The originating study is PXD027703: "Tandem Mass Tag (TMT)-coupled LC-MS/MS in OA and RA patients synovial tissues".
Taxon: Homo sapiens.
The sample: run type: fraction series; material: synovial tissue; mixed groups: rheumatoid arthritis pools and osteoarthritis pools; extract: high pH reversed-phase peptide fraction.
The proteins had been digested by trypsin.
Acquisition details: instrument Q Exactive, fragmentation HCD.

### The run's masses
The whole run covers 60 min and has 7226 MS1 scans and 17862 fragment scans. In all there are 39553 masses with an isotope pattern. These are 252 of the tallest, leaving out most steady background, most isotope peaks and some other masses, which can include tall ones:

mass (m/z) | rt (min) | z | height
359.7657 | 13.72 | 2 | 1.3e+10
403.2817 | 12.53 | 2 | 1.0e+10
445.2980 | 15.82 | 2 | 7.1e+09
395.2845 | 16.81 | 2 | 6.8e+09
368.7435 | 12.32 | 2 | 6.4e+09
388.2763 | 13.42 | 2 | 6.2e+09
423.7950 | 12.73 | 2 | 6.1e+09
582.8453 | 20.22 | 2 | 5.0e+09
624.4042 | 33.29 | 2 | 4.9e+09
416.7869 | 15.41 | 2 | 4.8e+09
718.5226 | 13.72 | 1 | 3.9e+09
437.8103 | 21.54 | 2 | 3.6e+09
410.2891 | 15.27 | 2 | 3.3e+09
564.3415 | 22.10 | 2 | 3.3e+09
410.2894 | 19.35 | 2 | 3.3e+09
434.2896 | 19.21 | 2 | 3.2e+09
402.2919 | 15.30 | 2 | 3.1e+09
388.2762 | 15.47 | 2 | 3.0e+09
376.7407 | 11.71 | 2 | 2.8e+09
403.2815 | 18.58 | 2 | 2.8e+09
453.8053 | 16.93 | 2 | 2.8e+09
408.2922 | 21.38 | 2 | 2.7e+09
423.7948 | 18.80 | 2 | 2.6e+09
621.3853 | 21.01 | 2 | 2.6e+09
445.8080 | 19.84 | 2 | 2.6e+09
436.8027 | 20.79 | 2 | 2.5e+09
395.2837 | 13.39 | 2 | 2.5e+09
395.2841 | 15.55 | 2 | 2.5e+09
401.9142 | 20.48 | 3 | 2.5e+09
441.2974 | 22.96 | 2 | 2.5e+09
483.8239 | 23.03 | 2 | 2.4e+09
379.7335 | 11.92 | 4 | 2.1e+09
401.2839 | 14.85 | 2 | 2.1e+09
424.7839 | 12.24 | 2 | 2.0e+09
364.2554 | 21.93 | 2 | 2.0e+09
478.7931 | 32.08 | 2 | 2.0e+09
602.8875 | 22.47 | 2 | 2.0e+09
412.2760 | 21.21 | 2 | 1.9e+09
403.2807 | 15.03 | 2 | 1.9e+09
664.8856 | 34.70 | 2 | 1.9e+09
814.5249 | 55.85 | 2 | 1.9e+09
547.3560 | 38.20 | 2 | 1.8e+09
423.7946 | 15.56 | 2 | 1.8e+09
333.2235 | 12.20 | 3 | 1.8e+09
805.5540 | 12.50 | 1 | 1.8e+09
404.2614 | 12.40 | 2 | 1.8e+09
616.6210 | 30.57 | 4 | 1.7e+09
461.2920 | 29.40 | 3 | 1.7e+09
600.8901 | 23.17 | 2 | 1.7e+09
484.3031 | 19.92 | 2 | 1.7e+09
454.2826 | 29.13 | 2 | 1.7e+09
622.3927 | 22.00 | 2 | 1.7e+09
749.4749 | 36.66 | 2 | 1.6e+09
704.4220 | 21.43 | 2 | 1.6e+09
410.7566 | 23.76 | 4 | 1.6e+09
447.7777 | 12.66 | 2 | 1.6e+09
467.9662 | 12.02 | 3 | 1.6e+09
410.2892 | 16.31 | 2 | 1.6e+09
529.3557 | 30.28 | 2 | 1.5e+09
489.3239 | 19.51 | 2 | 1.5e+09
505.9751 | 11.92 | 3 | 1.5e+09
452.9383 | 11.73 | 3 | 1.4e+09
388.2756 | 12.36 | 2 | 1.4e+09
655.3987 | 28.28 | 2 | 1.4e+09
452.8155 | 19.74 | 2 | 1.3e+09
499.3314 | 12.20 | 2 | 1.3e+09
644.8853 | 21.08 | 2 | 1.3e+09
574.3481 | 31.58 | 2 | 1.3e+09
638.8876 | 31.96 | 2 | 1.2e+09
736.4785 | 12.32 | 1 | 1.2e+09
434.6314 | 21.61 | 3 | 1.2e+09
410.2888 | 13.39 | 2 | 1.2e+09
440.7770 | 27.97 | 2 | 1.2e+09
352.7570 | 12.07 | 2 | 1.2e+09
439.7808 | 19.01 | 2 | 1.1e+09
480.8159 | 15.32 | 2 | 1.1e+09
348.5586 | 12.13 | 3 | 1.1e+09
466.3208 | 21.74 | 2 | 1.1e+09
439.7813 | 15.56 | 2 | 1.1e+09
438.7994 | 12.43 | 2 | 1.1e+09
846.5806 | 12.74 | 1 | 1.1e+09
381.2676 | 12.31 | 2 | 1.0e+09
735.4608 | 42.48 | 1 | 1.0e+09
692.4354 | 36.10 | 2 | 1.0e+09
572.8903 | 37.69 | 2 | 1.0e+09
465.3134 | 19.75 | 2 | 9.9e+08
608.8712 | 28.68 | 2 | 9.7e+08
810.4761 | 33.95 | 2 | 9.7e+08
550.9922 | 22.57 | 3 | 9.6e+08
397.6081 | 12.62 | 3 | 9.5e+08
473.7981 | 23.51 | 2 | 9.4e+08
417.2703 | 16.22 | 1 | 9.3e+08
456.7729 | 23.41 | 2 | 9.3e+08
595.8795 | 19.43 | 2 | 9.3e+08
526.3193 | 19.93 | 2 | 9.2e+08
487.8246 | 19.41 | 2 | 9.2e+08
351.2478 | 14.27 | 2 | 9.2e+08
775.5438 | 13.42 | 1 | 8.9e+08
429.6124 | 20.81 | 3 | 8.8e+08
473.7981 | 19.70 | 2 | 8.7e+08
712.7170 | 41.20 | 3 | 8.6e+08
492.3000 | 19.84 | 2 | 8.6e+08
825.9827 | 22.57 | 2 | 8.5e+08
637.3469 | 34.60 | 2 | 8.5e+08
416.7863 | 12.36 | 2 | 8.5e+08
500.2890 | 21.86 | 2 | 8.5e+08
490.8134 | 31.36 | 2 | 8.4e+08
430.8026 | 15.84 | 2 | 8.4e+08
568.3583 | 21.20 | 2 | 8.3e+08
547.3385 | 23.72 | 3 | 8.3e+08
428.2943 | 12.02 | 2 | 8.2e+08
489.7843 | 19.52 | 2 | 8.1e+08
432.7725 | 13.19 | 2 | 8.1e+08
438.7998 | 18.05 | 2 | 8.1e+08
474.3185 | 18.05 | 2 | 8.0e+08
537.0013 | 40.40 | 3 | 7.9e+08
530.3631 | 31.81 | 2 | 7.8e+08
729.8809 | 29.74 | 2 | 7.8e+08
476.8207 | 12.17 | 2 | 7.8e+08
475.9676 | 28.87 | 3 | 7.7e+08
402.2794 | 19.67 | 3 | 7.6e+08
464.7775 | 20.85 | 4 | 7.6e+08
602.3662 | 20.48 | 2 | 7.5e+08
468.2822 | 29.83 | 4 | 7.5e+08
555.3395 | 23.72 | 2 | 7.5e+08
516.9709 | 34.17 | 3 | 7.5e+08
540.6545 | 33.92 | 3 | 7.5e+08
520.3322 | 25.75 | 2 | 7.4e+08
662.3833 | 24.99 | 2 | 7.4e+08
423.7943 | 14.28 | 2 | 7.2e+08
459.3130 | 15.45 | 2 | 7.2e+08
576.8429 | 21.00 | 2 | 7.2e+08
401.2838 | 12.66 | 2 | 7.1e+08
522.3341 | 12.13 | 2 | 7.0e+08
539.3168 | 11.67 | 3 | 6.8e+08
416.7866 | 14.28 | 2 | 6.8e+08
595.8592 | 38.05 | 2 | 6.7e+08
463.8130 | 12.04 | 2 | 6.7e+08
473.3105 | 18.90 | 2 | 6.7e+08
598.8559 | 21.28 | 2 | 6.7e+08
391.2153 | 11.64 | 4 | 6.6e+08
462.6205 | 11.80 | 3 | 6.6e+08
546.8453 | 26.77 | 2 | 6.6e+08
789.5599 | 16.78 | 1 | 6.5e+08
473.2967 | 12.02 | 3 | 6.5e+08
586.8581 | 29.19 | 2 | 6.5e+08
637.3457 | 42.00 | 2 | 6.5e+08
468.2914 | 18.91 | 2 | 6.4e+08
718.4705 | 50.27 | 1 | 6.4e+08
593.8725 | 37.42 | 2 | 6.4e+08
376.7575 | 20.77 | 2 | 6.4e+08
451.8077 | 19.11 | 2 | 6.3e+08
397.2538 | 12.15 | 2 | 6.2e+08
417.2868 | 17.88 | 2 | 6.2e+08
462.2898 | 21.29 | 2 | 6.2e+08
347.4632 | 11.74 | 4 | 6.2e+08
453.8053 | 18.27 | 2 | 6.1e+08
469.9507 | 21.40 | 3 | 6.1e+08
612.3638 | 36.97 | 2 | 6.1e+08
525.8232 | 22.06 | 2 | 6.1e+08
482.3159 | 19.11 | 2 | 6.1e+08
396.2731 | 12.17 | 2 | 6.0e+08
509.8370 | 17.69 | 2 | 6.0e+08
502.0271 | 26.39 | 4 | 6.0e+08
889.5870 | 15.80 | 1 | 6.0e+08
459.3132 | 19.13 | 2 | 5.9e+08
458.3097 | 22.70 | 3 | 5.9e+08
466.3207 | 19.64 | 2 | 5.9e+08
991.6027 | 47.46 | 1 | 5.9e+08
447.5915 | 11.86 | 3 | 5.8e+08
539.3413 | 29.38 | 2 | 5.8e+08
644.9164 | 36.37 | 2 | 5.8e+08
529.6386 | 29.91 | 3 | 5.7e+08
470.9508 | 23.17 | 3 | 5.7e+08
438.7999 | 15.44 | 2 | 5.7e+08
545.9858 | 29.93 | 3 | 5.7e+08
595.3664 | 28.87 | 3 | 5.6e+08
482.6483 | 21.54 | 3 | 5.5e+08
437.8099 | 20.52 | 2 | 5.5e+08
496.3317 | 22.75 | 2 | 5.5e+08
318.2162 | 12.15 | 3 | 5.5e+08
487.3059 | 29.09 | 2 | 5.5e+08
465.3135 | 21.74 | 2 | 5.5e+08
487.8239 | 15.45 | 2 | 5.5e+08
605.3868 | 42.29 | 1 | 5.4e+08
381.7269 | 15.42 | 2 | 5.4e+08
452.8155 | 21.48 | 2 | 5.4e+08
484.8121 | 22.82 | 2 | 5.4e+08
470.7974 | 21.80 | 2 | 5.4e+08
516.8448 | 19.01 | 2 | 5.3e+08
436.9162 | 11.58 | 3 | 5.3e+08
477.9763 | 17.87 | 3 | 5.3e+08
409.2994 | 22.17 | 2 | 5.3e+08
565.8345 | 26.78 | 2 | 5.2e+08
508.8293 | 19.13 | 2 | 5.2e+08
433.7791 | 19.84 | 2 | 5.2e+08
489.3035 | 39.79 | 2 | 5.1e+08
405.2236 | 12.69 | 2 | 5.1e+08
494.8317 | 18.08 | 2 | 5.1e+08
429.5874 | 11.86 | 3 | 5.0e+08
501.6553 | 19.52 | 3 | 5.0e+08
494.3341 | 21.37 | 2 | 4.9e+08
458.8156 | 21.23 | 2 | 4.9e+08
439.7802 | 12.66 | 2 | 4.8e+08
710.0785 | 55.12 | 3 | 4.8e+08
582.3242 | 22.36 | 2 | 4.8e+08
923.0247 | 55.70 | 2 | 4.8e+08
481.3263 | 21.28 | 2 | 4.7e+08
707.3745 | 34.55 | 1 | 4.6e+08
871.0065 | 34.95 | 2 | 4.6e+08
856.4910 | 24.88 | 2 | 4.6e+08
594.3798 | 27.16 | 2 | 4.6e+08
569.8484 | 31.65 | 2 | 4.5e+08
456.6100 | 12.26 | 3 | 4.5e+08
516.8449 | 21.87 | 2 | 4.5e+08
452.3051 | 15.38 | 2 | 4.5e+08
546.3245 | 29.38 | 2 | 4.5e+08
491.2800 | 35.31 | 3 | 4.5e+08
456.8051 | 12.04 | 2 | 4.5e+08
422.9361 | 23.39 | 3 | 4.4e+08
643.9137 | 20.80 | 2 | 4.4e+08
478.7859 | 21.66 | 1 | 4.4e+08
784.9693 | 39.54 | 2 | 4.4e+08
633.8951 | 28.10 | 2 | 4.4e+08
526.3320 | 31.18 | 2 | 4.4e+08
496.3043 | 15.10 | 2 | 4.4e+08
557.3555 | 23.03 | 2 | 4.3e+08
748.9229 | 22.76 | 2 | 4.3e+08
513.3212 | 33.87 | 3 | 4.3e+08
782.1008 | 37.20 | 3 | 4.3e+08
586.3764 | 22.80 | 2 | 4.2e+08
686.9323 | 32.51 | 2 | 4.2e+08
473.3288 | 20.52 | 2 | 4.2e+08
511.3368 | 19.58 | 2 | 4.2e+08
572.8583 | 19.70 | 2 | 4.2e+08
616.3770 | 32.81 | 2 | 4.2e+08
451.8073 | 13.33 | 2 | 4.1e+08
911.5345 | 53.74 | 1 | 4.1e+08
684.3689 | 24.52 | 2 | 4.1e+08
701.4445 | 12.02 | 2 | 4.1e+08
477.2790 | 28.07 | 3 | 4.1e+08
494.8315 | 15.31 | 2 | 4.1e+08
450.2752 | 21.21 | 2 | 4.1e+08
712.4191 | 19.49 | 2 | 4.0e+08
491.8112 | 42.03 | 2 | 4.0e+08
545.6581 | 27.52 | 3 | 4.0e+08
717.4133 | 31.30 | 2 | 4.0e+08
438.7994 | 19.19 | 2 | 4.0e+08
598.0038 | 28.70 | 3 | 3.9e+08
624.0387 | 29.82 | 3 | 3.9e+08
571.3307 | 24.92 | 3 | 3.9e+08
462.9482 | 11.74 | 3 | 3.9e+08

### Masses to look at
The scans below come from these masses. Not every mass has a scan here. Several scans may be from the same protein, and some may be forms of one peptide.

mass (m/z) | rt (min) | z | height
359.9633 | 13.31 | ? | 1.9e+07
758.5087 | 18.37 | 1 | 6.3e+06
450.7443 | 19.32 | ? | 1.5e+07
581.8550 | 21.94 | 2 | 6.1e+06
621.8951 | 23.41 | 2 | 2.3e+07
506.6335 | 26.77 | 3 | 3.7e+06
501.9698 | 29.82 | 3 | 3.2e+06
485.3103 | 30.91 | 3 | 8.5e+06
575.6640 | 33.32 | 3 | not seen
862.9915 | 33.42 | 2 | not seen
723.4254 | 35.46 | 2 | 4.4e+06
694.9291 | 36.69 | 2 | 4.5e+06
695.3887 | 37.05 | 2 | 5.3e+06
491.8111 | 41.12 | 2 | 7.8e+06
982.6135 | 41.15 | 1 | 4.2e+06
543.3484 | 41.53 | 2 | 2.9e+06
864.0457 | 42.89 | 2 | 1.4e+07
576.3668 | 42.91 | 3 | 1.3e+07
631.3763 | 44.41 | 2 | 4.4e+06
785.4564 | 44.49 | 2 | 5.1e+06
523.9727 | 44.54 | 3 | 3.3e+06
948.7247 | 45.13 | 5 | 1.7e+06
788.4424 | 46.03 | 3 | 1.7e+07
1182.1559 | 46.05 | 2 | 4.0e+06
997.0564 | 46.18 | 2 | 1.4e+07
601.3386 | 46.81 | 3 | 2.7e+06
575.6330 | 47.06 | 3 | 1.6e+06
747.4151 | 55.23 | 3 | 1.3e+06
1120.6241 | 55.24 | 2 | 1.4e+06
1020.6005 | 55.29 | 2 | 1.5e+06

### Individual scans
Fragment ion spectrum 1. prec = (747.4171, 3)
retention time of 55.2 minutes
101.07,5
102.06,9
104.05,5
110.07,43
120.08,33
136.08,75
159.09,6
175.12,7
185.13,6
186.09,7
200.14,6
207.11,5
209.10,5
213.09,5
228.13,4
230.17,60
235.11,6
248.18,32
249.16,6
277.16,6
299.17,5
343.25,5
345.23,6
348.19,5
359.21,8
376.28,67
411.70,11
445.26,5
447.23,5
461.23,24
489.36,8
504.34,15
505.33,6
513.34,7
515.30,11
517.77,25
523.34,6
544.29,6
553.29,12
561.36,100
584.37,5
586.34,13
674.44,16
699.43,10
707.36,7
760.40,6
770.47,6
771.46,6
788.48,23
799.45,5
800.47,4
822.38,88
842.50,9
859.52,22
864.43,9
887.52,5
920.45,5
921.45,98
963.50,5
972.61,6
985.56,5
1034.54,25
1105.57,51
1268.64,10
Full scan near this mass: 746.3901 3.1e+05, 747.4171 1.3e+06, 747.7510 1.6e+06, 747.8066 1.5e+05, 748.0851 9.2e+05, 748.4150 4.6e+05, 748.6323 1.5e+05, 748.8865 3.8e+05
Marked peaks: 376.28 -> y1 +K[TMT6plex], 504.34 -> y2 +Q, 561.36 -> y3 +G, 674.44 -> y4 +I, 788.48 -> y5 +N, 859.52 -> y6 +A, 972.61 -> y7 +L, 359.21 -> b1 +[TMT6plex]-E, 544.29 -> b3 +QG, 707.36 -> b4 +Y, 822.38 -> b5 +D, 921.45 -> b6 +V, 1034.54 -> b7 +I, 1105.57 -> b8 +A, 1268.64 -> b9 +Y, 771.46 -> y5-NH3, 842.50 -> y6-NH3, 185.13 -> internal IA, 186.09 -> internal QG, 200.14 -> internal NI-CO, 207.11 -> internal AY-CO, 228.13 -> internal NI, 235.11 -> internal AY, 249.16 -> internal YL-CO, 277.16 -> internal YL, 299.17 -> internal LAN, 348.19 -> internal IAY, 101.07 -> imm. Q, 102.06 -> imm. E, 136.08 -> imm. Y, 230.17 -> cleaved tag
Shortlist:
  [TMT6plex]-EQGYDVIAYLANIGQK[TMT6plex] 0.99

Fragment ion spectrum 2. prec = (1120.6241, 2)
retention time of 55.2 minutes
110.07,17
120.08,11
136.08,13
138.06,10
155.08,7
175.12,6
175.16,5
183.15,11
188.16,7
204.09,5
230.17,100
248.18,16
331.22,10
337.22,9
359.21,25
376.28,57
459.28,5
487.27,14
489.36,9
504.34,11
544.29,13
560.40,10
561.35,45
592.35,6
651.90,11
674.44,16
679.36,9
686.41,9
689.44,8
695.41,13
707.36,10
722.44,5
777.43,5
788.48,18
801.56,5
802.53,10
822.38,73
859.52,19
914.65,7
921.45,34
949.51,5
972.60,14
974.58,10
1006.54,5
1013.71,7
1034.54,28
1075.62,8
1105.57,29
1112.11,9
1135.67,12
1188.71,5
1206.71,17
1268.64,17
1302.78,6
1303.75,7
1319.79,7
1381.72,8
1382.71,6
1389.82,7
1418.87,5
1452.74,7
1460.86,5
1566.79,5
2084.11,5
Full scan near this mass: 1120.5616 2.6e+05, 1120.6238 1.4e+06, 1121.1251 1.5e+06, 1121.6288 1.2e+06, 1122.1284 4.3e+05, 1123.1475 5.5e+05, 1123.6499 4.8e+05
The same neutral mass as scan 1, at another charge and at about the same time. Recurring here: scan 1's b9, y1, y2, y3, y4, y5, y6 and y7.
Marked peaks: 376.28 -> y1 +K[TMT6plex], 504.34 -> y2 +Q, 561.35 -> y3 +G, 674.44 -> y4 +I, 788.48 -> y5 +N, 859.52 -> y6 +A, 972.60 -> y7 +L, 1135.67 -> y8 +Y, 1206.71 -> y9 +A, 1319.79 -> y10 +I, 359.21 -> b1 +[TMT6plex]-E, 487.27 -> b2 +Q, 544.29 -> b3 +G, 707.36 -> b4 +Y, 822.38 -> b5 +D, 921.45 -> b6 +V, 1034.54 -> b7 +I, 1105.57 -> b8 +A, 1268.64 -> b9 +Y, 1381.72 -> b10 +L, 1566.79 -> b12 +AN, 331.22 -> a1, 459.28 -> a2, 679.36 -> a4, 1006.54 -> a7, 1112.11 -> precursor-NH3 2+, 136.08 -> imm. Y, 230.17 -> cleaved tag
Shortlist:
  [TMT6plex]-EQGYDVIAYLANIGQK[TMT6plex] 0.99

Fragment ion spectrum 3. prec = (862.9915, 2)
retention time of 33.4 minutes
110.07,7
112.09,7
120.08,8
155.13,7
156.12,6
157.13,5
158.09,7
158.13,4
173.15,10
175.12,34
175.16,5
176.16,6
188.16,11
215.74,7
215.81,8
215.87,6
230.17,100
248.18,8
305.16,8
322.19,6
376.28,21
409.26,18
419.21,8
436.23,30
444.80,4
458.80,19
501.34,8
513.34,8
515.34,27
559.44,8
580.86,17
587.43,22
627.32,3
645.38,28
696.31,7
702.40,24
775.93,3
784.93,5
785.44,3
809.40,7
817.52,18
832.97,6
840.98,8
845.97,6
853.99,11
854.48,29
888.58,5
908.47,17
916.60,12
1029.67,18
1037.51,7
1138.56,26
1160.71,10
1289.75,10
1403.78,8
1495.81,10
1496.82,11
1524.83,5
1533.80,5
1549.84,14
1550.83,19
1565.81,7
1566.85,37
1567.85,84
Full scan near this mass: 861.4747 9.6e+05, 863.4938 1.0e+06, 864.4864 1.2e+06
Marked peaks: 175.12 -> y1 +R, 322.19 -> y2 +F, 436.23 -> y3 +N, 696.31 -> y5 +ME, 809.40 -> y6 +L, 908.47 -> y7 +V, 1037.51 -> y8 +E, 1138.56 -> y9 +T, 587.43 -> b1 +[TMT6plex]-K[TMT6plex], 817.52 -> b3 +TE, 916.60 -> b4 +V, 1029.67 -> b5 +L, 515.34 -> b5 2+, 1160.71 -> b6 +M, 580.86 -> b6 2+, 1289.75 -> b7 +E, 645.38 -> b7 2+, 1403.78 -> b8 +N, 702.40 -> b8 2+, 775.93 -> b9 2+ +F, 158.09 -> y1-NH3, 305.16 -> y2-NH3, 419.21 -> y3-NH3, 559.44 -> a1, 853.99 -> precursor-H2O 2+, 854.48 -> precursor-NH3 2+, 112.09 -> imm. R-NH3, 120.08 -> imm. F, 230.17 -> cleaved tag
Shortlist:
  [TMT6plex]-K[TMT6plex]TEVLMENFR 0.99

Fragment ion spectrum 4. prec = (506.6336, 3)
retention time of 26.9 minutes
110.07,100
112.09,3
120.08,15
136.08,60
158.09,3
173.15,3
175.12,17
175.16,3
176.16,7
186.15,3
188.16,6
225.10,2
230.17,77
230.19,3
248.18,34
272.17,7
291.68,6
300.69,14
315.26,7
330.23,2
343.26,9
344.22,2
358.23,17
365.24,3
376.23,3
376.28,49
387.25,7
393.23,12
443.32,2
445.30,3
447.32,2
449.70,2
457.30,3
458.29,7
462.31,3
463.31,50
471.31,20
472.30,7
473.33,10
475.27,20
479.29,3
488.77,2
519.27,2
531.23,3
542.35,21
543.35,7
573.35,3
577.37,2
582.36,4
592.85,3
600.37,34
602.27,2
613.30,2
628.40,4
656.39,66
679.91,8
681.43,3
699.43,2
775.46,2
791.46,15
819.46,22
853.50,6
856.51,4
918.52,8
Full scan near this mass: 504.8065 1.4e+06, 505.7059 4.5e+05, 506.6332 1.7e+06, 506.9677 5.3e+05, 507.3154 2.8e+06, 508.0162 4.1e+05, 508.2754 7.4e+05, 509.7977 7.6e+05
Marked peaks: 376.28 -> y1 +K[TMT6plex], 463.31 -> y2 +S, 600.37 -> y3 +H, 300.69 -> y3 2+, 358.23 -> b1 +[TMT6plex]-Q, 471.31 -> b2 +L, 542.35 -> b3 +A, 656.39 -> b4 +N, 819.46 -> b5 +Y, 918.52 -> b6 +V, 445.30 -> y2-H2O, 582.36 -> y3-H2O, 291.68 -> y3-H2O 2+, 681.43 -> y4-H2O, 330.23 -> a1, 443.32 -> a2, 628.40 -> a4, 791.46 -> a5, 225.10 -> internal HS, 110.07 -> imm. H, 136.08 -> imm. Y, 230.17 -> cleaved tag
Shortlist:
  [TMT6plex]-QLANYVHSK[TMT6plex] 0.99

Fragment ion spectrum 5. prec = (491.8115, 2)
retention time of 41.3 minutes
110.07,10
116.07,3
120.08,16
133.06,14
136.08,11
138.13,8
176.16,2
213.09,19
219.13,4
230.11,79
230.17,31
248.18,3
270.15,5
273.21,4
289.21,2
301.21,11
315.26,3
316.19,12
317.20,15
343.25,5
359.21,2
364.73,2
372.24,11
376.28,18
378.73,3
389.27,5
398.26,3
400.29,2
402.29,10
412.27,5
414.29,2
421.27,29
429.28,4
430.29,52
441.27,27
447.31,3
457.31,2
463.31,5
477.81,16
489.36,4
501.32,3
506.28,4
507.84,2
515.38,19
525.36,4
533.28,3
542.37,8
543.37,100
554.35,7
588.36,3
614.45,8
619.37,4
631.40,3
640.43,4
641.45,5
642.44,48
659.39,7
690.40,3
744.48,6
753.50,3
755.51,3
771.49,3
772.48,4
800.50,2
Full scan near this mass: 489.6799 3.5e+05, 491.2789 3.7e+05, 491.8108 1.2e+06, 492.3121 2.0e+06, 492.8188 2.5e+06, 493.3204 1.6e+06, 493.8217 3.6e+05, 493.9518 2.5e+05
Marked peaks: 133.06 -> y1 +N, 230.11 -> y2 +P, 343.25 -> b1 +[TMT6plex]-I, 430.29 -> b2 +S, 543.37 -> b3 +L, 640.43 -> b4 +P, 753.50 -> b5 +L, 213.09 -> y2-NH3, 412.27 -> b2-H2O, 525.36 -> b3-H2O, 315.26 -> a1, 402.29 -> a2, 515.38 -> a3, 230.17 -> cleaved tag
Shortlist:
  [TMT6plex]-ISLPLPN 0.95

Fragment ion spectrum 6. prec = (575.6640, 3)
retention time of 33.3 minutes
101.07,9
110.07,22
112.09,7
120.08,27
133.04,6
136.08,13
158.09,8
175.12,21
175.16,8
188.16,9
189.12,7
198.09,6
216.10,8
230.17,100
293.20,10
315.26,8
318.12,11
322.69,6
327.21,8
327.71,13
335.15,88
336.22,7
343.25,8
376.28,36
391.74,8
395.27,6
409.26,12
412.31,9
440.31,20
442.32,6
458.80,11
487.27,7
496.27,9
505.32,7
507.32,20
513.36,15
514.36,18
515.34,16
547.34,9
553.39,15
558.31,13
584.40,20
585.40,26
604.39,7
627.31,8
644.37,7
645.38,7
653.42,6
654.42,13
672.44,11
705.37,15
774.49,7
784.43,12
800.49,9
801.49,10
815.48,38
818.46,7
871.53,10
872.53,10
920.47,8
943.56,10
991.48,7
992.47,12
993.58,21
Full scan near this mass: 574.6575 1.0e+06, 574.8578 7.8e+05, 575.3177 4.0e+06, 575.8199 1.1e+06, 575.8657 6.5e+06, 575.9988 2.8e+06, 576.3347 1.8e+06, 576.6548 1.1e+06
The same neutral mass as scan 3, in a different charge state and at about the same time. The peaks in common include scan 3's b5 2+, b7 2+ and y1.
Marked peaks: 175.12 -> y1 +R, 409.26 -> b3 2+ +[TMT6plex]-K[TMT6plex]TE, 458.80 -> b4 2+ +V, 515.34 -> b5 2+ +L, 645.38 -> b7 2+ +ME, 158.09 -> y1-NH3, 336.22 -> b2-NH3 2+, 800.49 -> b3-NH3, 112.09 -> imm. R-NH3, 120.08 -> imm. F, 230.17 -> cleaved tag
Shortlist:
  [TMT6plex]-K[TMT6plex]TEVLMENFR 0.90

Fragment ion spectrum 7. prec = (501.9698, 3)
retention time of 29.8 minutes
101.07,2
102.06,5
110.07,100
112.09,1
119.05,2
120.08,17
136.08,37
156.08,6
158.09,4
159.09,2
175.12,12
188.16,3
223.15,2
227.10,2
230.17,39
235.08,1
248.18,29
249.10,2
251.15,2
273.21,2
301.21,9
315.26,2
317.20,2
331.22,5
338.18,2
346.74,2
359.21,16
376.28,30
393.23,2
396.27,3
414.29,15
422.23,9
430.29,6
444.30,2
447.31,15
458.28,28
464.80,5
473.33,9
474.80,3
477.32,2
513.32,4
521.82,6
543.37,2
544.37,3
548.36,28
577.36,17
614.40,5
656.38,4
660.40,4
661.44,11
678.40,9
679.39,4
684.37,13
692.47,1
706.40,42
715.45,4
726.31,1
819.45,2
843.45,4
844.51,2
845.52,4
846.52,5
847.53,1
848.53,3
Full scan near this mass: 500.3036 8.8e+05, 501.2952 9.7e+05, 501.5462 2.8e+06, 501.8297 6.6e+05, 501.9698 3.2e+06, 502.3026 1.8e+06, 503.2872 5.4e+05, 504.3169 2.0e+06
Marked peaks: 376.28 -> y1 +K[TMT6plex], 447.31 -> y2 +A, 548.36 -> y3 +T, 661.44 -> y4 +L, 301.21 -> b1 +[TMT6plex]-A, 414.29 -> b2 +L, 577.36 -> b3 +Y, 706.40 -> b4 +E, 843.45 -> b5 +H, 422.23 -> b5 2+, 430.29 -> y2-NH3, 273.21 -> a1, 678.40 -> a4, 223.15 -> internal HL-CO, 251.15 -> internal HL, 102.06 -> imm. E, 110.07 -> imm. H, 136.08 -> imm. Y, 230.17 -> cleaved tag
Shortlist:
  [TMT6plex]-ALYEHLTAK[TMT6plex] 0.99

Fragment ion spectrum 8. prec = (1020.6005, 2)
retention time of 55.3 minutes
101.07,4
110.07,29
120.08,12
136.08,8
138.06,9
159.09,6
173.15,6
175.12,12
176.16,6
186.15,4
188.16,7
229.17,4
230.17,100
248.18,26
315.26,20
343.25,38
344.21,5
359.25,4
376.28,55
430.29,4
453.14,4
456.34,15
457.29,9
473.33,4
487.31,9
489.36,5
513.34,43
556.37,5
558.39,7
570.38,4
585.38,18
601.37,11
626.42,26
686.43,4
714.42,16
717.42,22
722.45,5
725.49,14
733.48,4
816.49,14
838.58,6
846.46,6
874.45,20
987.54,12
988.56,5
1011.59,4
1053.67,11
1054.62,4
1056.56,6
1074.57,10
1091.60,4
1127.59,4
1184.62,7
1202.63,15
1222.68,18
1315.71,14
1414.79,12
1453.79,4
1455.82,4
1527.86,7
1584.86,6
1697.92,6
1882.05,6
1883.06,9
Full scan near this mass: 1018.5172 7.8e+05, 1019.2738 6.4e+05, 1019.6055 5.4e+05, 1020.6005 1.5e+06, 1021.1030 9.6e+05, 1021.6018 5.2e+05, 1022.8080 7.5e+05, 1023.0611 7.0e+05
Marked peaks: 376.28 -> y1 +K[TMT6plex], 513.34 -> y2 +H, 626.42 -> y3 +L, 725.49 -> y4 +V, 838.58 -> y5 +I, 1053.67 -> y7 +SQ, 1455.82 -> y10 +EC[Carbamidomethyl]I, 1584.86 -> y11 +E, 343.25 -> b1 +[TMT6plex]-L, 456.34 -> b2 +I, 585.38 -> b3 +E, 714.42 -> b4 +E, 874.45 -> b5 +C[Carbamidomethyl], 987.54 -> b6 +I, 1074.57 -> b7 +S, 1202.63 -> b8 +Q, 1315.71 -> b9 +I, 1414.79 -> b10 +V, 1527.86 -> b11 +L, 359.25 -> y1-NH3, 1056.56 -> b7-H2O, 1184.62 -> b8-H2O, 315.26 -> a1, 686.43 -> a4, 846.46 -> a5, 1011.59 -> precursor-H2O 2+, 101.07 -> imm. Q, 110.07 -> imm. H, 230.17 -> cleaved tag
Shortlist:
  [TMT6plex]-LIEEC[Carbamidomethyl]ISQIVLHK[TMT6plex] 0.99

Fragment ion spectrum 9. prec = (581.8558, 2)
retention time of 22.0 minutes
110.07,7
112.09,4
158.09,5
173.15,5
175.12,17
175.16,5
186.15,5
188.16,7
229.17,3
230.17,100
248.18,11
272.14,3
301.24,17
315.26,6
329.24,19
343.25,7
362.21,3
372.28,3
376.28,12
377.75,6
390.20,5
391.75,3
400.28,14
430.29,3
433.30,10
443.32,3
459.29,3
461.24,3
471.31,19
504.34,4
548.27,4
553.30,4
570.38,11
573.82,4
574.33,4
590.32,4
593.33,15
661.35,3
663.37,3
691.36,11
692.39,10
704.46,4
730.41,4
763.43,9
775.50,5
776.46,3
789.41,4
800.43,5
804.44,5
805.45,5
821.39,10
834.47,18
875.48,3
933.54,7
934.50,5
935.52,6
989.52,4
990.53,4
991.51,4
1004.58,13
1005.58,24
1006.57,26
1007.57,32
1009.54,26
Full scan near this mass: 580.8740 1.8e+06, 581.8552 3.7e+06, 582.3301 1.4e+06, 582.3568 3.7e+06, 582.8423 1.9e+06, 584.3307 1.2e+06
Marked peaks: 376.28 -> y1 +K[TMT6plex], 433.30 -> y2 +G, 593.33 -> y3 +C[Carbamidomethyl], 692.39 -> y4 +V, 763.43 -> y5 +A, 834.47 -> y6 +A, 329.24 -> b1 +[TMT6plex]-V, 400.28 -> b2 +A, 471.31 -> b3 +A, 570.38 -> b4 +V, 730.41 -> b5 +C[Carbamidomethyl], 301.24 -> a1, 372.28 -> a2, 443.32 -> a3, 230.17 -> cleaved tag
Shortlist:
  [TMT6plex]-VAAVC[Carbamidomethyl]GK[TMT6plex] 0.99

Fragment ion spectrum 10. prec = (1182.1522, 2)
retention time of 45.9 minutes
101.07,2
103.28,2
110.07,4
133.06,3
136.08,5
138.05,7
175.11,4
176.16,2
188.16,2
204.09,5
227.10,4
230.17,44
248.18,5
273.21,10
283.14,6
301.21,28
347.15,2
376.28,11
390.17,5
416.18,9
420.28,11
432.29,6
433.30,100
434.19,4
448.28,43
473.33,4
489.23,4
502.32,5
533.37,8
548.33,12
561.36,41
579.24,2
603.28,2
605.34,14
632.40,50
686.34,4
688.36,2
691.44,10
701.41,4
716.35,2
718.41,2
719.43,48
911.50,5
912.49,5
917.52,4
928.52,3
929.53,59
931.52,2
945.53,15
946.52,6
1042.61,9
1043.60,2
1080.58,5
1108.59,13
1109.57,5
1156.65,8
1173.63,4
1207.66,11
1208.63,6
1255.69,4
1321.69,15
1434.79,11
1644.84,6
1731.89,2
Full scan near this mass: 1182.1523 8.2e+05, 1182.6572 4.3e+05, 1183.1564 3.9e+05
Marked peaks: 376.28 -> y1 +K[TMT6plex], 433.30 -> y2 +G, 548.33 -> y3 +N[Deamidated], 605.34 -> y4 +G, 929.53 -> y7 +PIN, 1042.61 -> y8 +L, 1156.65 -> y9 +N, 1731.89 -> y14, 301.21 -> b1 +[TMT6plex]-A, 448.28 -> b2 +F, 561.36 -> b3 +L, 632.40 -> b4 +A, 719.43 -> b5 +S, 945.53 -> b7 +PE, 1108.59 -> b8 +Y, 1207.66 -> b9 +V, 1321.69 -> b10 +N, 1434.79 -> b11 +L, 912.49 -> y7-NH3, 701.41 -> b5-H2O, 273.21 -> a1, 420.28 -> a2, 533.37 -> a3, 691.44 -> a5, 1173.63 -> precursor-NH3 2+, 227.10 -> internal PE, 390.17 -> internal PEY, 489.23 -> internal PEYV, 603.28 -> internal PEYVN, 136.08 -> imm. Y, 230.17 -> cleaved tag
Shortlist:
  [TMT6plex]-AFLASPEYVNLPINGN[Deamidated]GK[TMT6plex] 0.99

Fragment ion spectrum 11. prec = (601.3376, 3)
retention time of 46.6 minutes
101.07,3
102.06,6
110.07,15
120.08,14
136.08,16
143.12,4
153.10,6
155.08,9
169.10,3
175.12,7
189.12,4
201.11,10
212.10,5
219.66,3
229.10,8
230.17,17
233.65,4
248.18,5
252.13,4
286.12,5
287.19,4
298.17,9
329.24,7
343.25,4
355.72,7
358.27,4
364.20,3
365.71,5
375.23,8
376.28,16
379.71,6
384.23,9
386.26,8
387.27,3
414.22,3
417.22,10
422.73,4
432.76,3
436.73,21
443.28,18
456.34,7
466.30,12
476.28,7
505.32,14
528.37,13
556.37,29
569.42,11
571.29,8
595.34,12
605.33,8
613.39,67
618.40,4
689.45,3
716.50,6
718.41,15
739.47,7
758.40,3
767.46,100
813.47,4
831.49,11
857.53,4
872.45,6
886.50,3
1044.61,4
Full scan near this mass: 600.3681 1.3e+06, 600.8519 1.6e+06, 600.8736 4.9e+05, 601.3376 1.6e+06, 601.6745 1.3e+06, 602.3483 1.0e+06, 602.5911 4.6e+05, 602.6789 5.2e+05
Marked peaks: 175.12 -> y1 +R, 476.28 -> y4 +TLS, 605.33 -> y5 +E, 718.41 -> y6 +L, 831.49 -> y7 +L, 1044.61 -> y9 +NV, 329.24 -> b1 +[TMT6plex]-V, 466.30 -> b2 +H, 233.65 -> b2 2+, 595.34 -> b3 +E, 298.17 -> b3 2+, 758.40 -> b4 +Y, 379.71 -> b4 2+, 872.45 -> b5 +N, 436.73 -> b5 2+, 102.06 -> imm. E, 110.07 -> imm. H, 136.08 -> imm. Y, 230.17 -> cleaved tag
Shortlist:
  [TMT6plex]-VHEYNVLLETLSR 0.99

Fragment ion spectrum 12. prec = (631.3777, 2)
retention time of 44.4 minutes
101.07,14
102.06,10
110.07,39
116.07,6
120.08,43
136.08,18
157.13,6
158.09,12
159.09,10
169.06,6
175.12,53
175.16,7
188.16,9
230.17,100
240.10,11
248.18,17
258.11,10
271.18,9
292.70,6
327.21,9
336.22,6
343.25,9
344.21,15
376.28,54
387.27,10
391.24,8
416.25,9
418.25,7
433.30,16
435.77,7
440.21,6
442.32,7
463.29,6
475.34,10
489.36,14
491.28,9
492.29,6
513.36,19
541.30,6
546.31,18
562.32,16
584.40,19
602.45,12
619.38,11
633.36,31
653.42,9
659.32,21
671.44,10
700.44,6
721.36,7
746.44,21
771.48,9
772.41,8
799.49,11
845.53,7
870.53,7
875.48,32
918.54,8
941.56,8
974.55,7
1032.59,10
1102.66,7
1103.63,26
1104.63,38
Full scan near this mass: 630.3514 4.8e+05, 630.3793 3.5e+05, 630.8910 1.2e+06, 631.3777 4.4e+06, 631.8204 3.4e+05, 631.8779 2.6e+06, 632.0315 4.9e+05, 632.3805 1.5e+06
Marked peaks: 175.12 -> y1 +R, 387.27 -> y3 +VL, 700.44 -> y6 +ALE, 771.48 -> y7 +A, 918.54 -> y8 +F, 344.21 -> b1 +[TMT6plex]-N, 491.28 -> b2 +F, 562.32 -> b3 +A, 633.36 -> b4 +A, 746.44 -> b5 +L, 875.48 -> b6 +E, 974.55 -> b7 +V, 158.09 -> y1-NH3, 271.18 -> y2-NH3, 463.29 -> a2, 102.06 -> imm. E, 120.08 -> imm. F, 230.17 -> cleaved tag
Shortlist:
  [TMT6plex]-NFAALEVLR 0.99

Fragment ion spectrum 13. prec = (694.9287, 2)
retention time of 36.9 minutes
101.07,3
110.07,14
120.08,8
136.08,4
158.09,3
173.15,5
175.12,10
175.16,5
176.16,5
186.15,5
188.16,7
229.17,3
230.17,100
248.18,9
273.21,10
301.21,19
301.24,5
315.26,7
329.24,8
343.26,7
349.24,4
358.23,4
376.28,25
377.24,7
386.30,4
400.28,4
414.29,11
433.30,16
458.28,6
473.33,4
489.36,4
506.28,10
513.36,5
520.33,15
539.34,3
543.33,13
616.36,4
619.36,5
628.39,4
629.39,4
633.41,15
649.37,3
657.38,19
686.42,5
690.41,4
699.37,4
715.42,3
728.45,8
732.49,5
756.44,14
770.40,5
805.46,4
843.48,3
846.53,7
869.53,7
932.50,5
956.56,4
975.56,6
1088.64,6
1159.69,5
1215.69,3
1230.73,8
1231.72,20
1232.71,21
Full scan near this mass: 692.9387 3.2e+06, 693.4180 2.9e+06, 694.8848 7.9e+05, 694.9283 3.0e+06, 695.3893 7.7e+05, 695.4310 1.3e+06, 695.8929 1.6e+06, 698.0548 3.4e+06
Marked peaks: 376.28 -> y1 +K[TMT6plex], 433.30 -> y2 +G, 520.33 -> y3 +S, 633.41 -> y4 +L, 732.49 -> y5 +V, 846.53 -> y6 +N, 975.56 -> y7 +E, 1088.64 -> y8 +L, 301.21 -> b1 +[TMT6plex]-A, 414.29 -> b2 +L, 543.33 -> b3 +E, 657.38 -> b4 +N, 756.44 -> b5 +V, 869.53 -> b6 +L, 956.56 -> b7 +S, 358.23 -> y5-NH3 2+, 273.21 -> a1, 386.30 -> a2, 629.39 -> a4, 728.45 -> a5, 686.42 -> precursor-NH3 2+, 230.17 -> cleaved tag
Shortlist:
  [TMT6plex]-ALENVLSGK[TMT6plex] 0.99
Probable co-eluting peptide: [TMT6plex]-FEIAC[Carbamidomethyl]YK[TMT6plex], 2+, precursor 694.89. Ions: 506.28 -> b2, 539.34 -> y2, 619.36 -> b3, 690.41 -> b4, 699.37 -> y3, 770.40 -> y4

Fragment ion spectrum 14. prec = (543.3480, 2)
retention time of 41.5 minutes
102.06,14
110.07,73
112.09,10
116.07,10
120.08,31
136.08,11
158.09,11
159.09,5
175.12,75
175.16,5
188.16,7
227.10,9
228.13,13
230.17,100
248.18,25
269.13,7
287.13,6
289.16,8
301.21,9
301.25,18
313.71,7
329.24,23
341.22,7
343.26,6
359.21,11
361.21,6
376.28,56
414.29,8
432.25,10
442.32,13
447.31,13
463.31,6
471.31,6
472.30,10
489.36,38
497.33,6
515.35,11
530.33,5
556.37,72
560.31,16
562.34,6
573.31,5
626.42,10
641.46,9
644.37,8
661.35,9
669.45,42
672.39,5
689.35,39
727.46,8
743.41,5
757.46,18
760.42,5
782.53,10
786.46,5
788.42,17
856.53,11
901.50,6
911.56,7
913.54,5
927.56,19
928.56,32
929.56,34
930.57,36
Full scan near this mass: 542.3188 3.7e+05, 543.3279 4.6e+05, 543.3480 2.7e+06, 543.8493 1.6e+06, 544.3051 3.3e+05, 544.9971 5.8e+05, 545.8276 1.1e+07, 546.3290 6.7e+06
Marked peaks: 175.12 -> y1 +R, 530.33 -> y4 +ILE, 644.37 -> y5 +N, 757.46 -> y6 +L, 329.24 -> b1 +[TMT6plex]-V, 442.32 -> b2 +L, 556.37 -> b3 +N, 669.45 -> b4 +I, 782.53 -> b5 +L, 158.09 -> y1-NH3, 287.13 -> y2-NH3, 301.25 -> a1, 641.46 -> a4, 341.22 -> internal LNI, 102.06 -> imm. E, 112.09 -> imm. R-NH3, 230.17 -> cleaved tag
Shortlist:
  [TMT6plex]-VLNILER 0.98
Probable co-eluting peptide: [TMT6plex]-MAQEVLTHLK[TMT6plex], 3+, precursor 543.33. Ions: 376.28 -> y1, 432.25 -> b2, 489.36 -> y2, 560.31 -> b3, 626.42 -> y3, 689.35 -> b4, 727.46 -> y4, 788.42 -> b5, 901.50 -> b6

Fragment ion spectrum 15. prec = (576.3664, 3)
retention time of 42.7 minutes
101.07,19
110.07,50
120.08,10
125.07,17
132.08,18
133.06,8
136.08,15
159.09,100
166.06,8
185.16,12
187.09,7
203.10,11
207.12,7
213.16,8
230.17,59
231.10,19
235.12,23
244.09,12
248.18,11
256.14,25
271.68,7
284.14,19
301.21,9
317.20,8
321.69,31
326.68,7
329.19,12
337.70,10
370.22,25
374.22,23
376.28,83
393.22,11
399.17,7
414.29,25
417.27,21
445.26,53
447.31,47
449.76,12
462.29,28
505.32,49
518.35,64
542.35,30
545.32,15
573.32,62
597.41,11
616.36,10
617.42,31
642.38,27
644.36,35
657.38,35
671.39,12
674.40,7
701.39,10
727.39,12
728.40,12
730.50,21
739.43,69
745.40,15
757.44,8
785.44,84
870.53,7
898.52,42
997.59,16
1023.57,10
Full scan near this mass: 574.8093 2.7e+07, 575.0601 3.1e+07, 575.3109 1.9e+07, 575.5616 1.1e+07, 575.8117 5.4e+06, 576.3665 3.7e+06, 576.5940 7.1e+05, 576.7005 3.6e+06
Marked peaks: 376.28 -> y1 +K[TMT6plex], 447.31 -> y2 +A, 518.35 -> y3 +A, 617.42 -> y4 +V, 730.50 -> y5 +L, 301.21 -> b1 +[TMT6plex]-A, 414.29 -> b2 +L, 542.35 -> b3 +Q, 657.38 -> b4 +D, 785.44 -> b5 +Q, 898.52 -> b6 +L, 997.59 -> b7 +V, 757.44 -> a5, 870.53 -> a6, 101.07 -> imm. Q, 230.17 -> cleaved tag
Shortlist:
  [TMT6plex]-ALQDQLVLVAAK[TMT6plex] 0.99
Probable co-eluting peptide: [TMT6plex]-SGAQATWTELPWPHEK[TMT6plex], 4+, precursor 574.81. Ions: 374.22 -> b2, 445.26 -> b3, 505.32 -> y2, 573.32 -> b4, 642.38 -> y3, 644.36 -> b5, 739.43 -> y4, 745.40 -> b6

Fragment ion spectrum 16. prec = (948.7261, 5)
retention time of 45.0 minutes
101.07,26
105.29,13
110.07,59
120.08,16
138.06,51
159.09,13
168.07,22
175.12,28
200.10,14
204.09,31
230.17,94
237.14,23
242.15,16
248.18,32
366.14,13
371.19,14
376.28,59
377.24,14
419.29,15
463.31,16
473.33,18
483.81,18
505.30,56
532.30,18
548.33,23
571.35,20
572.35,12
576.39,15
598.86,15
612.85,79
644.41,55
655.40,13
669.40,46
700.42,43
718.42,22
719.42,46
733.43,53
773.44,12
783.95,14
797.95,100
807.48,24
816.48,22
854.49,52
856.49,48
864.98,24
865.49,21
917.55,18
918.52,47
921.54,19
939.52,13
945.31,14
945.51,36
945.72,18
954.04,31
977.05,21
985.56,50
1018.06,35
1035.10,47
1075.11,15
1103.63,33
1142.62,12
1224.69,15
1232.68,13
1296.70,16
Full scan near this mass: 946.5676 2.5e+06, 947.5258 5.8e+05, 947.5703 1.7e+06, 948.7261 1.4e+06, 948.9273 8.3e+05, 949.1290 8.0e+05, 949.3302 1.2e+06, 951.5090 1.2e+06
Marked peaks: 175.12 -> y1 +R, 644.41 -> y6, 856.49 -> y8 +PD, 700.42 -> y11 2+ +VSK[TMT6plex], 807.48 -> y13 2+ +VD, 864.98 -> y14 2+ +D, 921.54 -> y15 2+ +I, 985.56 -> y16 2+ +Q, 1035.10 -> y17 2+ +V, 1103.63 -> y18 2+ +H, 419.29 -> b3 2+ +[TMT6plex]-K[TMT6plex]LH, 483.81 -> b4 2+ +E, 548.33 -> b5 2+ +E, 1224.69 -> b6 +E, 612.85 -> b6 2+, 669.40 -> b7 2+ +I, 733.43 -> b8 2+ +Q, 797.95 -> b9 2+ +E, 532.30 -> b9 3+, 854.49 -> b10 2+ +L, 918.52 -> b11 2+ +Q, 954.04 -> b12 2+ +A, 1018.06 -> b13 2+ +Q, 598.86 -> y9-NH3 2+, 977.05 -> y16-NH3 2+, 945.51 -> b12-NH3 2+, 200.10 -> internal QA, 237.14 -> internal HV, 242.15 -> internal IQ, 371.19 -> internal EIQ, 101.07 -> imm. Q, 110.07 -> imm. H, 230.17 -> cleaved tag
Shortlist:
  [TMT6plex]-K[TMT6plex]LHEEEIQELQAQIQEQHVQIDVDVSK[TMT6plex]PDLTAALR at M+1 0.75
  [TMT6plex]-K[TMT6plex]LHEEEIQELQAQIQEQ[Deamidated]HVQIDVDVSK[TMT6plex]PDLTAALR 0.05

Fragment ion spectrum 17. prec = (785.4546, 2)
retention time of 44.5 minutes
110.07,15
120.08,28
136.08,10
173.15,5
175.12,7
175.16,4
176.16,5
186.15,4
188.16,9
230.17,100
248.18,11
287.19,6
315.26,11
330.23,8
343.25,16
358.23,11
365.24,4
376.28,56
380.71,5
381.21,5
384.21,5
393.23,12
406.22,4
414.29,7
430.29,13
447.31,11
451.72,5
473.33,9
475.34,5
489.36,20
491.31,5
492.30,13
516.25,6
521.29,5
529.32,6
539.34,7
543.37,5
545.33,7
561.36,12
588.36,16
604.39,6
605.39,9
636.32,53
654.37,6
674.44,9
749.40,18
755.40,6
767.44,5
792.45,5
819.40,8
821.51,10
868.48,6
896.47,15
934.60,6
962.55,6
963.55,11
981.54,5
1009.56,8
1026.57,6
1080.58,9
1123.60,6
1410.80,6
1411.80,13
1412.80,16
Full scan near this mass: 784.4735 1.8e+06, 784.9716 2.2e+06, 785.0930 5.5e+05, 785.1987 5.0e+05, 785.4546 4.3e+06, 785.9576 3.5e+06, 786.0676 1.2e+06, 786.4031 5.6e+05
Marked peaks: 376.28 -> y1 +K[TMT6plex], 447.31 -> y2 +A, 561.36 -> y3 +N, 674.44 -> y4 +L, 821.51 -> y5 +F, 934.60 -> y6 +I, 287.19 -> b1 +[TMT6plex]-G, 358.23 -> b2 +A, 521.29 -> b3 +Y, 636.32 -> b4 +D, 749.40 -> b5 +I, 896.47 -> b6 +F, 1009.56 -> b7 +L, 1123.60 -> b8 +N, 430.29 -> y2-NH3, 330.23 -> a2, 868.48 -> a6, 120.08 -> imm. F, 136.08 -> imm. Y, 230.17 -> cleaved tag
Shortlist:
  [TMT6plex]-GAYDIFLNAK[TMT6plex] 0.99
Probable co-eluting peptide: [TMT6plex]-YVLPNFEVK[TMT6plex], 2+, precursor 783.97. Ions: 475.34 -> y2, 492.30 -> b2, 604.39 -> y3, 605.39 -> b3, 962.55 -> y6, 963.55 -> b6

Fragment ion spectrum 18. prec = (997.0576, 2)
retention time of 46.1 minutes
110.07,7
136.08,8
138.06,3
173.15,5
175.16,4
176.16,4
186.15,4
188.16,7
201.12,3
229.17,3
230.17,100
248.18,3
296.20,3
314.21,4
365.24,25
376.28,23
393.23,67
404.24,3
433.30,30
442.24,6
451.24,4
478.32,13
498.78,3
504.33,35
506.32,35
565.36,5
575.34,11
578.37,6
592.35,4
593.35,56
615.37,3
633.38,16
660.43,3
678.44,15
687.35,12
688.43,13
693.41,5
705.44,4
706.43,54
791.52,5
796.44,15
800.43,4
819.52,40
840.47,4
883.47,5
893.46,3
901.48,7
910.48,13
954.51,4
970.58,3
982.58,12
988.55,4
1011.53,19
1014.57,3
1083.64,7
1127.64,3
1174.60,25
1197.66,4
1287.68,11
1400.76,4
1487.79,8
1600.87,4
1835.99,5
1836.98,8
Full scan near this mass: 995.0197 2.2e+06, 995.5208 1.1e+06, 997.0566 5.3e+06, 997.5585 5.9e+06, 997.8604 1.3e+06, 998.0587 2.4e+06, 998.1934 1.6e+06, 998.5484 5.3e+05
Marked peaks: 376.28 -> y1 +K[TMT6plex], 433.30 -> y2 +G, 504.33 -> y3 +A, 633.38 -> y4 +E, 796.44 -> y5 +Y, 910.48 -> y6 +N, 1011.53 -> y7 +T, 1174.60 -> y8 +Y, 1287.68 -> y9 +I, 1400.76 -> y10 +L, 1487.79 -> y11 +S, 1600.87 -> y12 +I, 393.23 -> b1 +[TMT6plex]-Y, 506.32 -> b2 +I, 593.35 -> b3 +S, 706.43 -> b4 +L, 819.52 -> b5 +I, 982.58 -> b6 +Y, 1083.64 -> b7 +T, 1197.66 -> b8 +N, 615.37 -> y4-H2O, 893.46 -> y6-NH3, 575.34 -> b3-H2O, 688.43 -> b4-H2O, 365.24 -> a1, 478.32 -> a2, 565.36 -> a3, 678.44 -> a4, 791.52 -> a5, 988.55 -> precursor-NH3 2+, 201.12 -> internal IS, 296.20 -> internal ISL-H2O, 314.21 -> internal ISL, 136.08 -> imm. Y, 230.17 -> cleaved tag
Shortlist:
  [TMT6plex]-YISLIYTNYEAGK[TMT6plex] 0.99

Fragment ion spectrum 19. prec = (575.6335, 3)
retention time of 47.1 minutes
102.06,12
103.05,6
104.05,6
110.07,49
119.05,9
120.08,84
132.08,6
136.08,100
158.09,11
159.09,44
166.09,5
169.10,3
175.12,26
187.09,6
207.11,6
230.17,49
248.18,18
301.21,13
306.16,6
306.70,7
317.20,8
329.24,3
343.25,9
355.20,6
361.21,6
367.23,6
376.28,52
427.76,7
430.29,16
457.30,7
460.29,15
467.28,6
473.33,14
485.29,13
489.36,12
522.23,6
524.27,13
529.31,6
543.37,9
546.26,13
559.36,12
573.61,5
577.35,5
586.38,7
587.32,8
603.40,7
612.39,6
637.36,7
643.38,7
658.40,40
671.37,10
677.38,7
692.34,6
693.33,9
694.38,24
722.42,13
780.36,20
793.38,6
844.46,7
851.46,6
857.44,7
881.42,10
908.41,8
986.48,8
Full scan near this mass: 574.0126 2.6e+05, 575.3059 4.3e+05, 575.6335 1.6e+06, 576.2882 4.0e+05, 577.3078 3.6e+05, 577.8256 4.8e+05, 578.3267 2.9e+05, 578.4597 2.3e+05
Marked peaks: 175.12 -> y1 +R, 546.26 -> y4 +NQE, 693.33 -> y5 +F, 780.36 -> y6 +S, 881.42 -> y7 +T, 317.20 -> b1 +[TMT6plex]-S, 430.29 -> b2 +I, 543.37 -> b3 +L, 658.40 -> b4 +D, 158.09 -> y1-NH3, 102.06 -> imm. E, 120.08 -> imm. F, 159.09 -> imm. W, 230.17 -> cleaved tag
Shortlist:
  [TMT6plex]-SILDWTSFNQER 0.99
Probable co-eluting peptide: [TMT6plex]-APSWFDTGLSEMR, 3+, precursor 575.95. Ions: 306.16 -> y2, 485.29 -> b3, 522.23 -> y4, 671.37 -> b4, 692.34 -> y6, 793.38 -> y7

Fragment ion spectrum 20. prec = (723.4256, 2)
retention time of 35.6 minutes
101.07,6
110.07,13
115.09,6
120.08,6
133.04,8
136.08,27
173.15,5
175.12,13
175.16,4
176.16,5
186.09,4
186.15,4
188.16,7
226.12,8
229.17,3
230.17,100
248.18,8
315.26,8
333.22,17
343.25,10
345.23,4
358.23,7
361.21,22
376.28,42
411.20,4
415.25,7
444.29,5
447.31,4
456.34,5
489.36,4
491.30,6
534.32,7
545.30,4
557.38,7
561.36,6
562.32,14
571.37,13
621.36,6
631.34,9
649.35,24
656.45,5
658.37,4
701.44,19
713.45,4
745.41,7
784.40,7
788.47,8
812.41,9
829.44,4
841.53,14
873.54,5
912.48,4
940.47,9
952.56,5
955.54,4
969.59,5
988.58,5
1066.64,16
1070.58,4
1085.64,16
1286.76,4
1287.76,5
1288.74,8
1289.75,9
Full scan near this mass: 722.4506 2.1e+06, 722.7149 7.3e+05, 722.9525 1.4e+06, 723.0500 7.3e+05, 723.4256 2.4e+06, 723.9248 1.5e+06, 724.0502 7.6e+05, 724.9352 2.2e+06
Marked peaks: 376.28 -> y1 +K[TMT6plex], 491.30 -> y2 +D, 701.44 -> y4 +PI, 788.47 -> y5 +S, 988.58 -> y7 +SL, 1085.64 -> y8 +P, 361.21 -> b1 +[TMT6plex]-M, 545.30 -> b3 +PS, 658.37 -> b4 +L, 745.41 -> b5 +S, 955.54 -> b7 +PI, 1070.58 -> b8 +D, 534.32 -> y8-H2O 2+, 333.22 -> a1, 230.17 -> cleaved tag
Shortlist:
  [TMT6plex]-MPSLSPIDK[TMT6plex] 0.99

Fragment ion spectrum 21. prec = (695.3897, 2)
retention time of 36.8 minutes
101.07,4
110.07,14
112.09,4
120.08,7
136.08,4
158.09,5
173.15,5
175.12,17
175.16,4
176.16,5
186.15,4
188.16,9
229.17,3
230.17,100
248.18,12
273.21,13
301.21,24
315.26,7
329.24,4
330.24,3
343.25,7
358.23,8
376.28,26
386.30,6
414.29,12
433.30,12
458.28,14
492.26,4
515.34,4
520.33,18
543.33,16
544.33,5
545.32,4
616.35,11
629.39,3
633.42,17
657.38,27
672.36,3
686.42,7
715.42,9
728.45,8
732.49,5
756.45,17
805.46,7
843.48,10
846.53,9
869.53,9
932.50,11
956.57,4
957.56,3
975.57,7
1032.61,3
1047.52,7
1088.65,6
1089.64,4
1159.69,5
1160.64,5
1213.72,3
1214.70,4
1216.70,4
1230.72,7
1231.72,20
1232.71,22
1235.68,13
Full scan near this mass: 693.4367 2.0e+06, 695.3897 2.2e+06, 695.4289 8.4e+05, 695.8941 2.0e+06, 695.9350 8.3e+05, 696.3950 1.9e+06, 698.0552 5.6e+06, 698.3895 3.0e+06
Marked peaks: 175.12 -> y1 +R, 932.50 -> y9, 1047.52 -> y10 +D, 343.25 -> b1 +[TMT6plex]-L, 458.28 -> b2 +D, 545.32 -> b3 +S, 616.35 -> b4 +A, 715.42 -> b5 +V, 843.48 -> b6 +Q, 158.09 -> y1-NH3, 315.26 -> a1, 101.07 -> imm. Q, 112.09 -> imm. R-NH3, 230.17 -> cleaved tag
Shortlist:
  [TMT6plex]-LDSAVQMAGLR 0.99
Probable co-eluting peptide: [TMT6plex]-ALENVLSGK[TMT6plex], 2+, precursor 694.93. Ions: 376.28 -> y1, 414.29 -> b2, 433.30 -> y2, 520.33 -> y3, 543.33 -> b3, 633.42 -> y4, 657.38 -> b4, 732.49 -> y5, 756.45 -> b5, 869.53 -> b6, 975.57 -> y7, 1088.65 -> y8

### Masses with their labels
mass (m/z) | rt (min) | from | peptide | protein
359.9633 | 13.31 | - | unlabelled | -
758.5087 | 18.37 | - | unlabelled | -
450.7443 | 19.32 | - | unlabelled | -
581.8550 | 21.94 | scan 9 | [TMT6plex]-VAAVC[Carbamidomethyl]GK[TMT6plex] | MYO1B (or a close relative)
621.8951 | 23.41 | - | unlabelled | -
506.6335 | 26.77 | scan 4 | [TMT6plex]-QLANYVHSK[TMT6plex] | GLA
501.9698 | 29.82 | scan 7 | [TMT6plex]-ALYEHLTAK[TMT6plex] | LRPPRC
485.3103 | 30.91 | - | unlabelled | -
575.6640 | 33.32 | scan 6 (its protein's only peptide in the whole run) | [TMT6plex]-K[TMT6plex]TEVLMENFR | RUVBL1 (rests on one peptide)
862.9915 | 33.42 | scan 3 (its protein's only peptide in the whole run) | [TMT6plex]-K[TMT6plex]TEVLMENFR | RUVBL1 (rests on one peptide)
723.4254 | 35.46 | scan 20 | [TMT6plex]-MPSLSPIDK[TMT6plex] | MYO1B
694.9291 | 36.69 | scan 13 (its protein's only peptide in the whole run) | [TMT6plex]-ALENVLSGK[TMT6plex] | NDUFA2 (rests on one peptide)
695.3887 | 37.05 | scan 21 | [TMT6plex]-LDSAVQMAGLR | ARMCX1
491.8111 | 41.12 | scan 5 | [TMT6plex]-ISLPLPN | VIM (or a close relative)
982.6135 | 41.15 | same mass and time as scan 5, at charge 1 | [TMT6plex]-ISLPLPN | VIM (or a close relative)
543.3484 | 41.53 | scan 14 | [TMT6plex]-VLNILER | ARMCX1
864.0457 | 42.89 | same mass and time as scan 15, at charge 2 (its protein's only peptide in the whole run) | [TMT6plex]-ALQDQLVLVAAK[TMT6plex] | AGT (rests on one peptide)
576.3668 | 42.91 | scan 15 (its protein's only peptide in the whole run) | [TMT6plex]-ALQDQLVLVAAK[TMT6plex] | AGT (rests on one peptide)
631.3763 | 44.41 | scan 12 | [TMT6plex]-NFAALEVLR | UAP1L1
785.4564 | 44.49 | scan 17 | [TMT6plex]-GAYDIFLNAK[TMT6plex] | LRPPRC
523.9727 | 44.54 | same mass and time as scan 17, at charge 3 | [TMT6plex]-GAYDIFLNAK[TMT6plex] | LRPPRC
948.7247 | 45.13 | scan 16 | [TMT6plex]-K[TMT6plex]LHEEEIQELQAQIQEQHVQIDVDVSK[TMT6plex]PDLTAALR at M+1 (uncertain) | VIM
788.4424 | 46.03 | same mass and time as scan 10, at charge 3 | [TMT6plex]-AFLASPEYVNLPINGN[Deamidated]GK[TMT6plex] | GSTP1
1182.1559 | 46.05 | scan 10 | [TMT6plex]-AFLASPEYVNLPINGN[Deamidated]GK[TMT6plex] | GSTP1
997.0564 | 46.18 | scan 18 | [TMT6plex]-YISLIYTNYEAGK[TMT6plex] | GSTP1
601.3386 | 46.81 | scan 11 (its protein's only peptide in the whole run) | [TMT6plex]-VHEYNVLLETLSR | LRPAP1 (rests on one peptide)
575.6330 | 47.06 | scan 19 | [TMT6plex]-SILDWTSFNQER | GLA
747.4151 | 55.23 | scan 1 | [TMT6plex]-EQGYDVIAYLANIGQK[TMT6plex] | ASS1
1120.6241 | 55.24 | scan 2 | [TMT6plex]-EQGYDVIAYLANIGQK[TMT6plex] | ASS1
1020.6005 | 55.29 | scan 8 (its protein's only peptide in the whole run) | [TMT6plex]-LIEEC[Carbamidomethyl]ISQIVLHK[TMT6plex] | DIAPH1 (rests on one peptide)

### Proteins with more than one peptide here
- Scans 4 and 19: 2 peptides of Alpha-galactosidase A (GLA, P06280). These scans cover residues 119-127 and 241-252 of its 429 residues.
- Scans 5 and 16: 2 peptides of Vimentin (VIM, P08670). These scans cover residues 236-270 and 411-417 of its 466 residues. 1 of the peptides could also come from a close relative.
- Scans 7 and 17: 2 peptides of Leucine-rich PPR motif-containing protein, mitochondrial (LRPPRC, P42704). These scans cover residues 1050-1059 and 1339-1347 of its 1394 residues.
- Scans 9 and 20: 2 peptides of Unconventional myosin-Ib (MYO1B, O43795). These scans cover residues 125-131 and 889-897 of its 1136 residues. 1 of the peptides could also come from a close relative.
- Scans 10 and 18: 2 peptides of Glutathione S-transferase P (GSTP1, P09211). These scans cover residues 104-116 and 192-209 of its 210 residues.
- Scans 14 and 21: 2 peptides of Armadillo repeat-containing X-linked protein 1 (ARMCX1, Q9P291). These scans cover residues 210-216 and 300-310 of its 453 residues.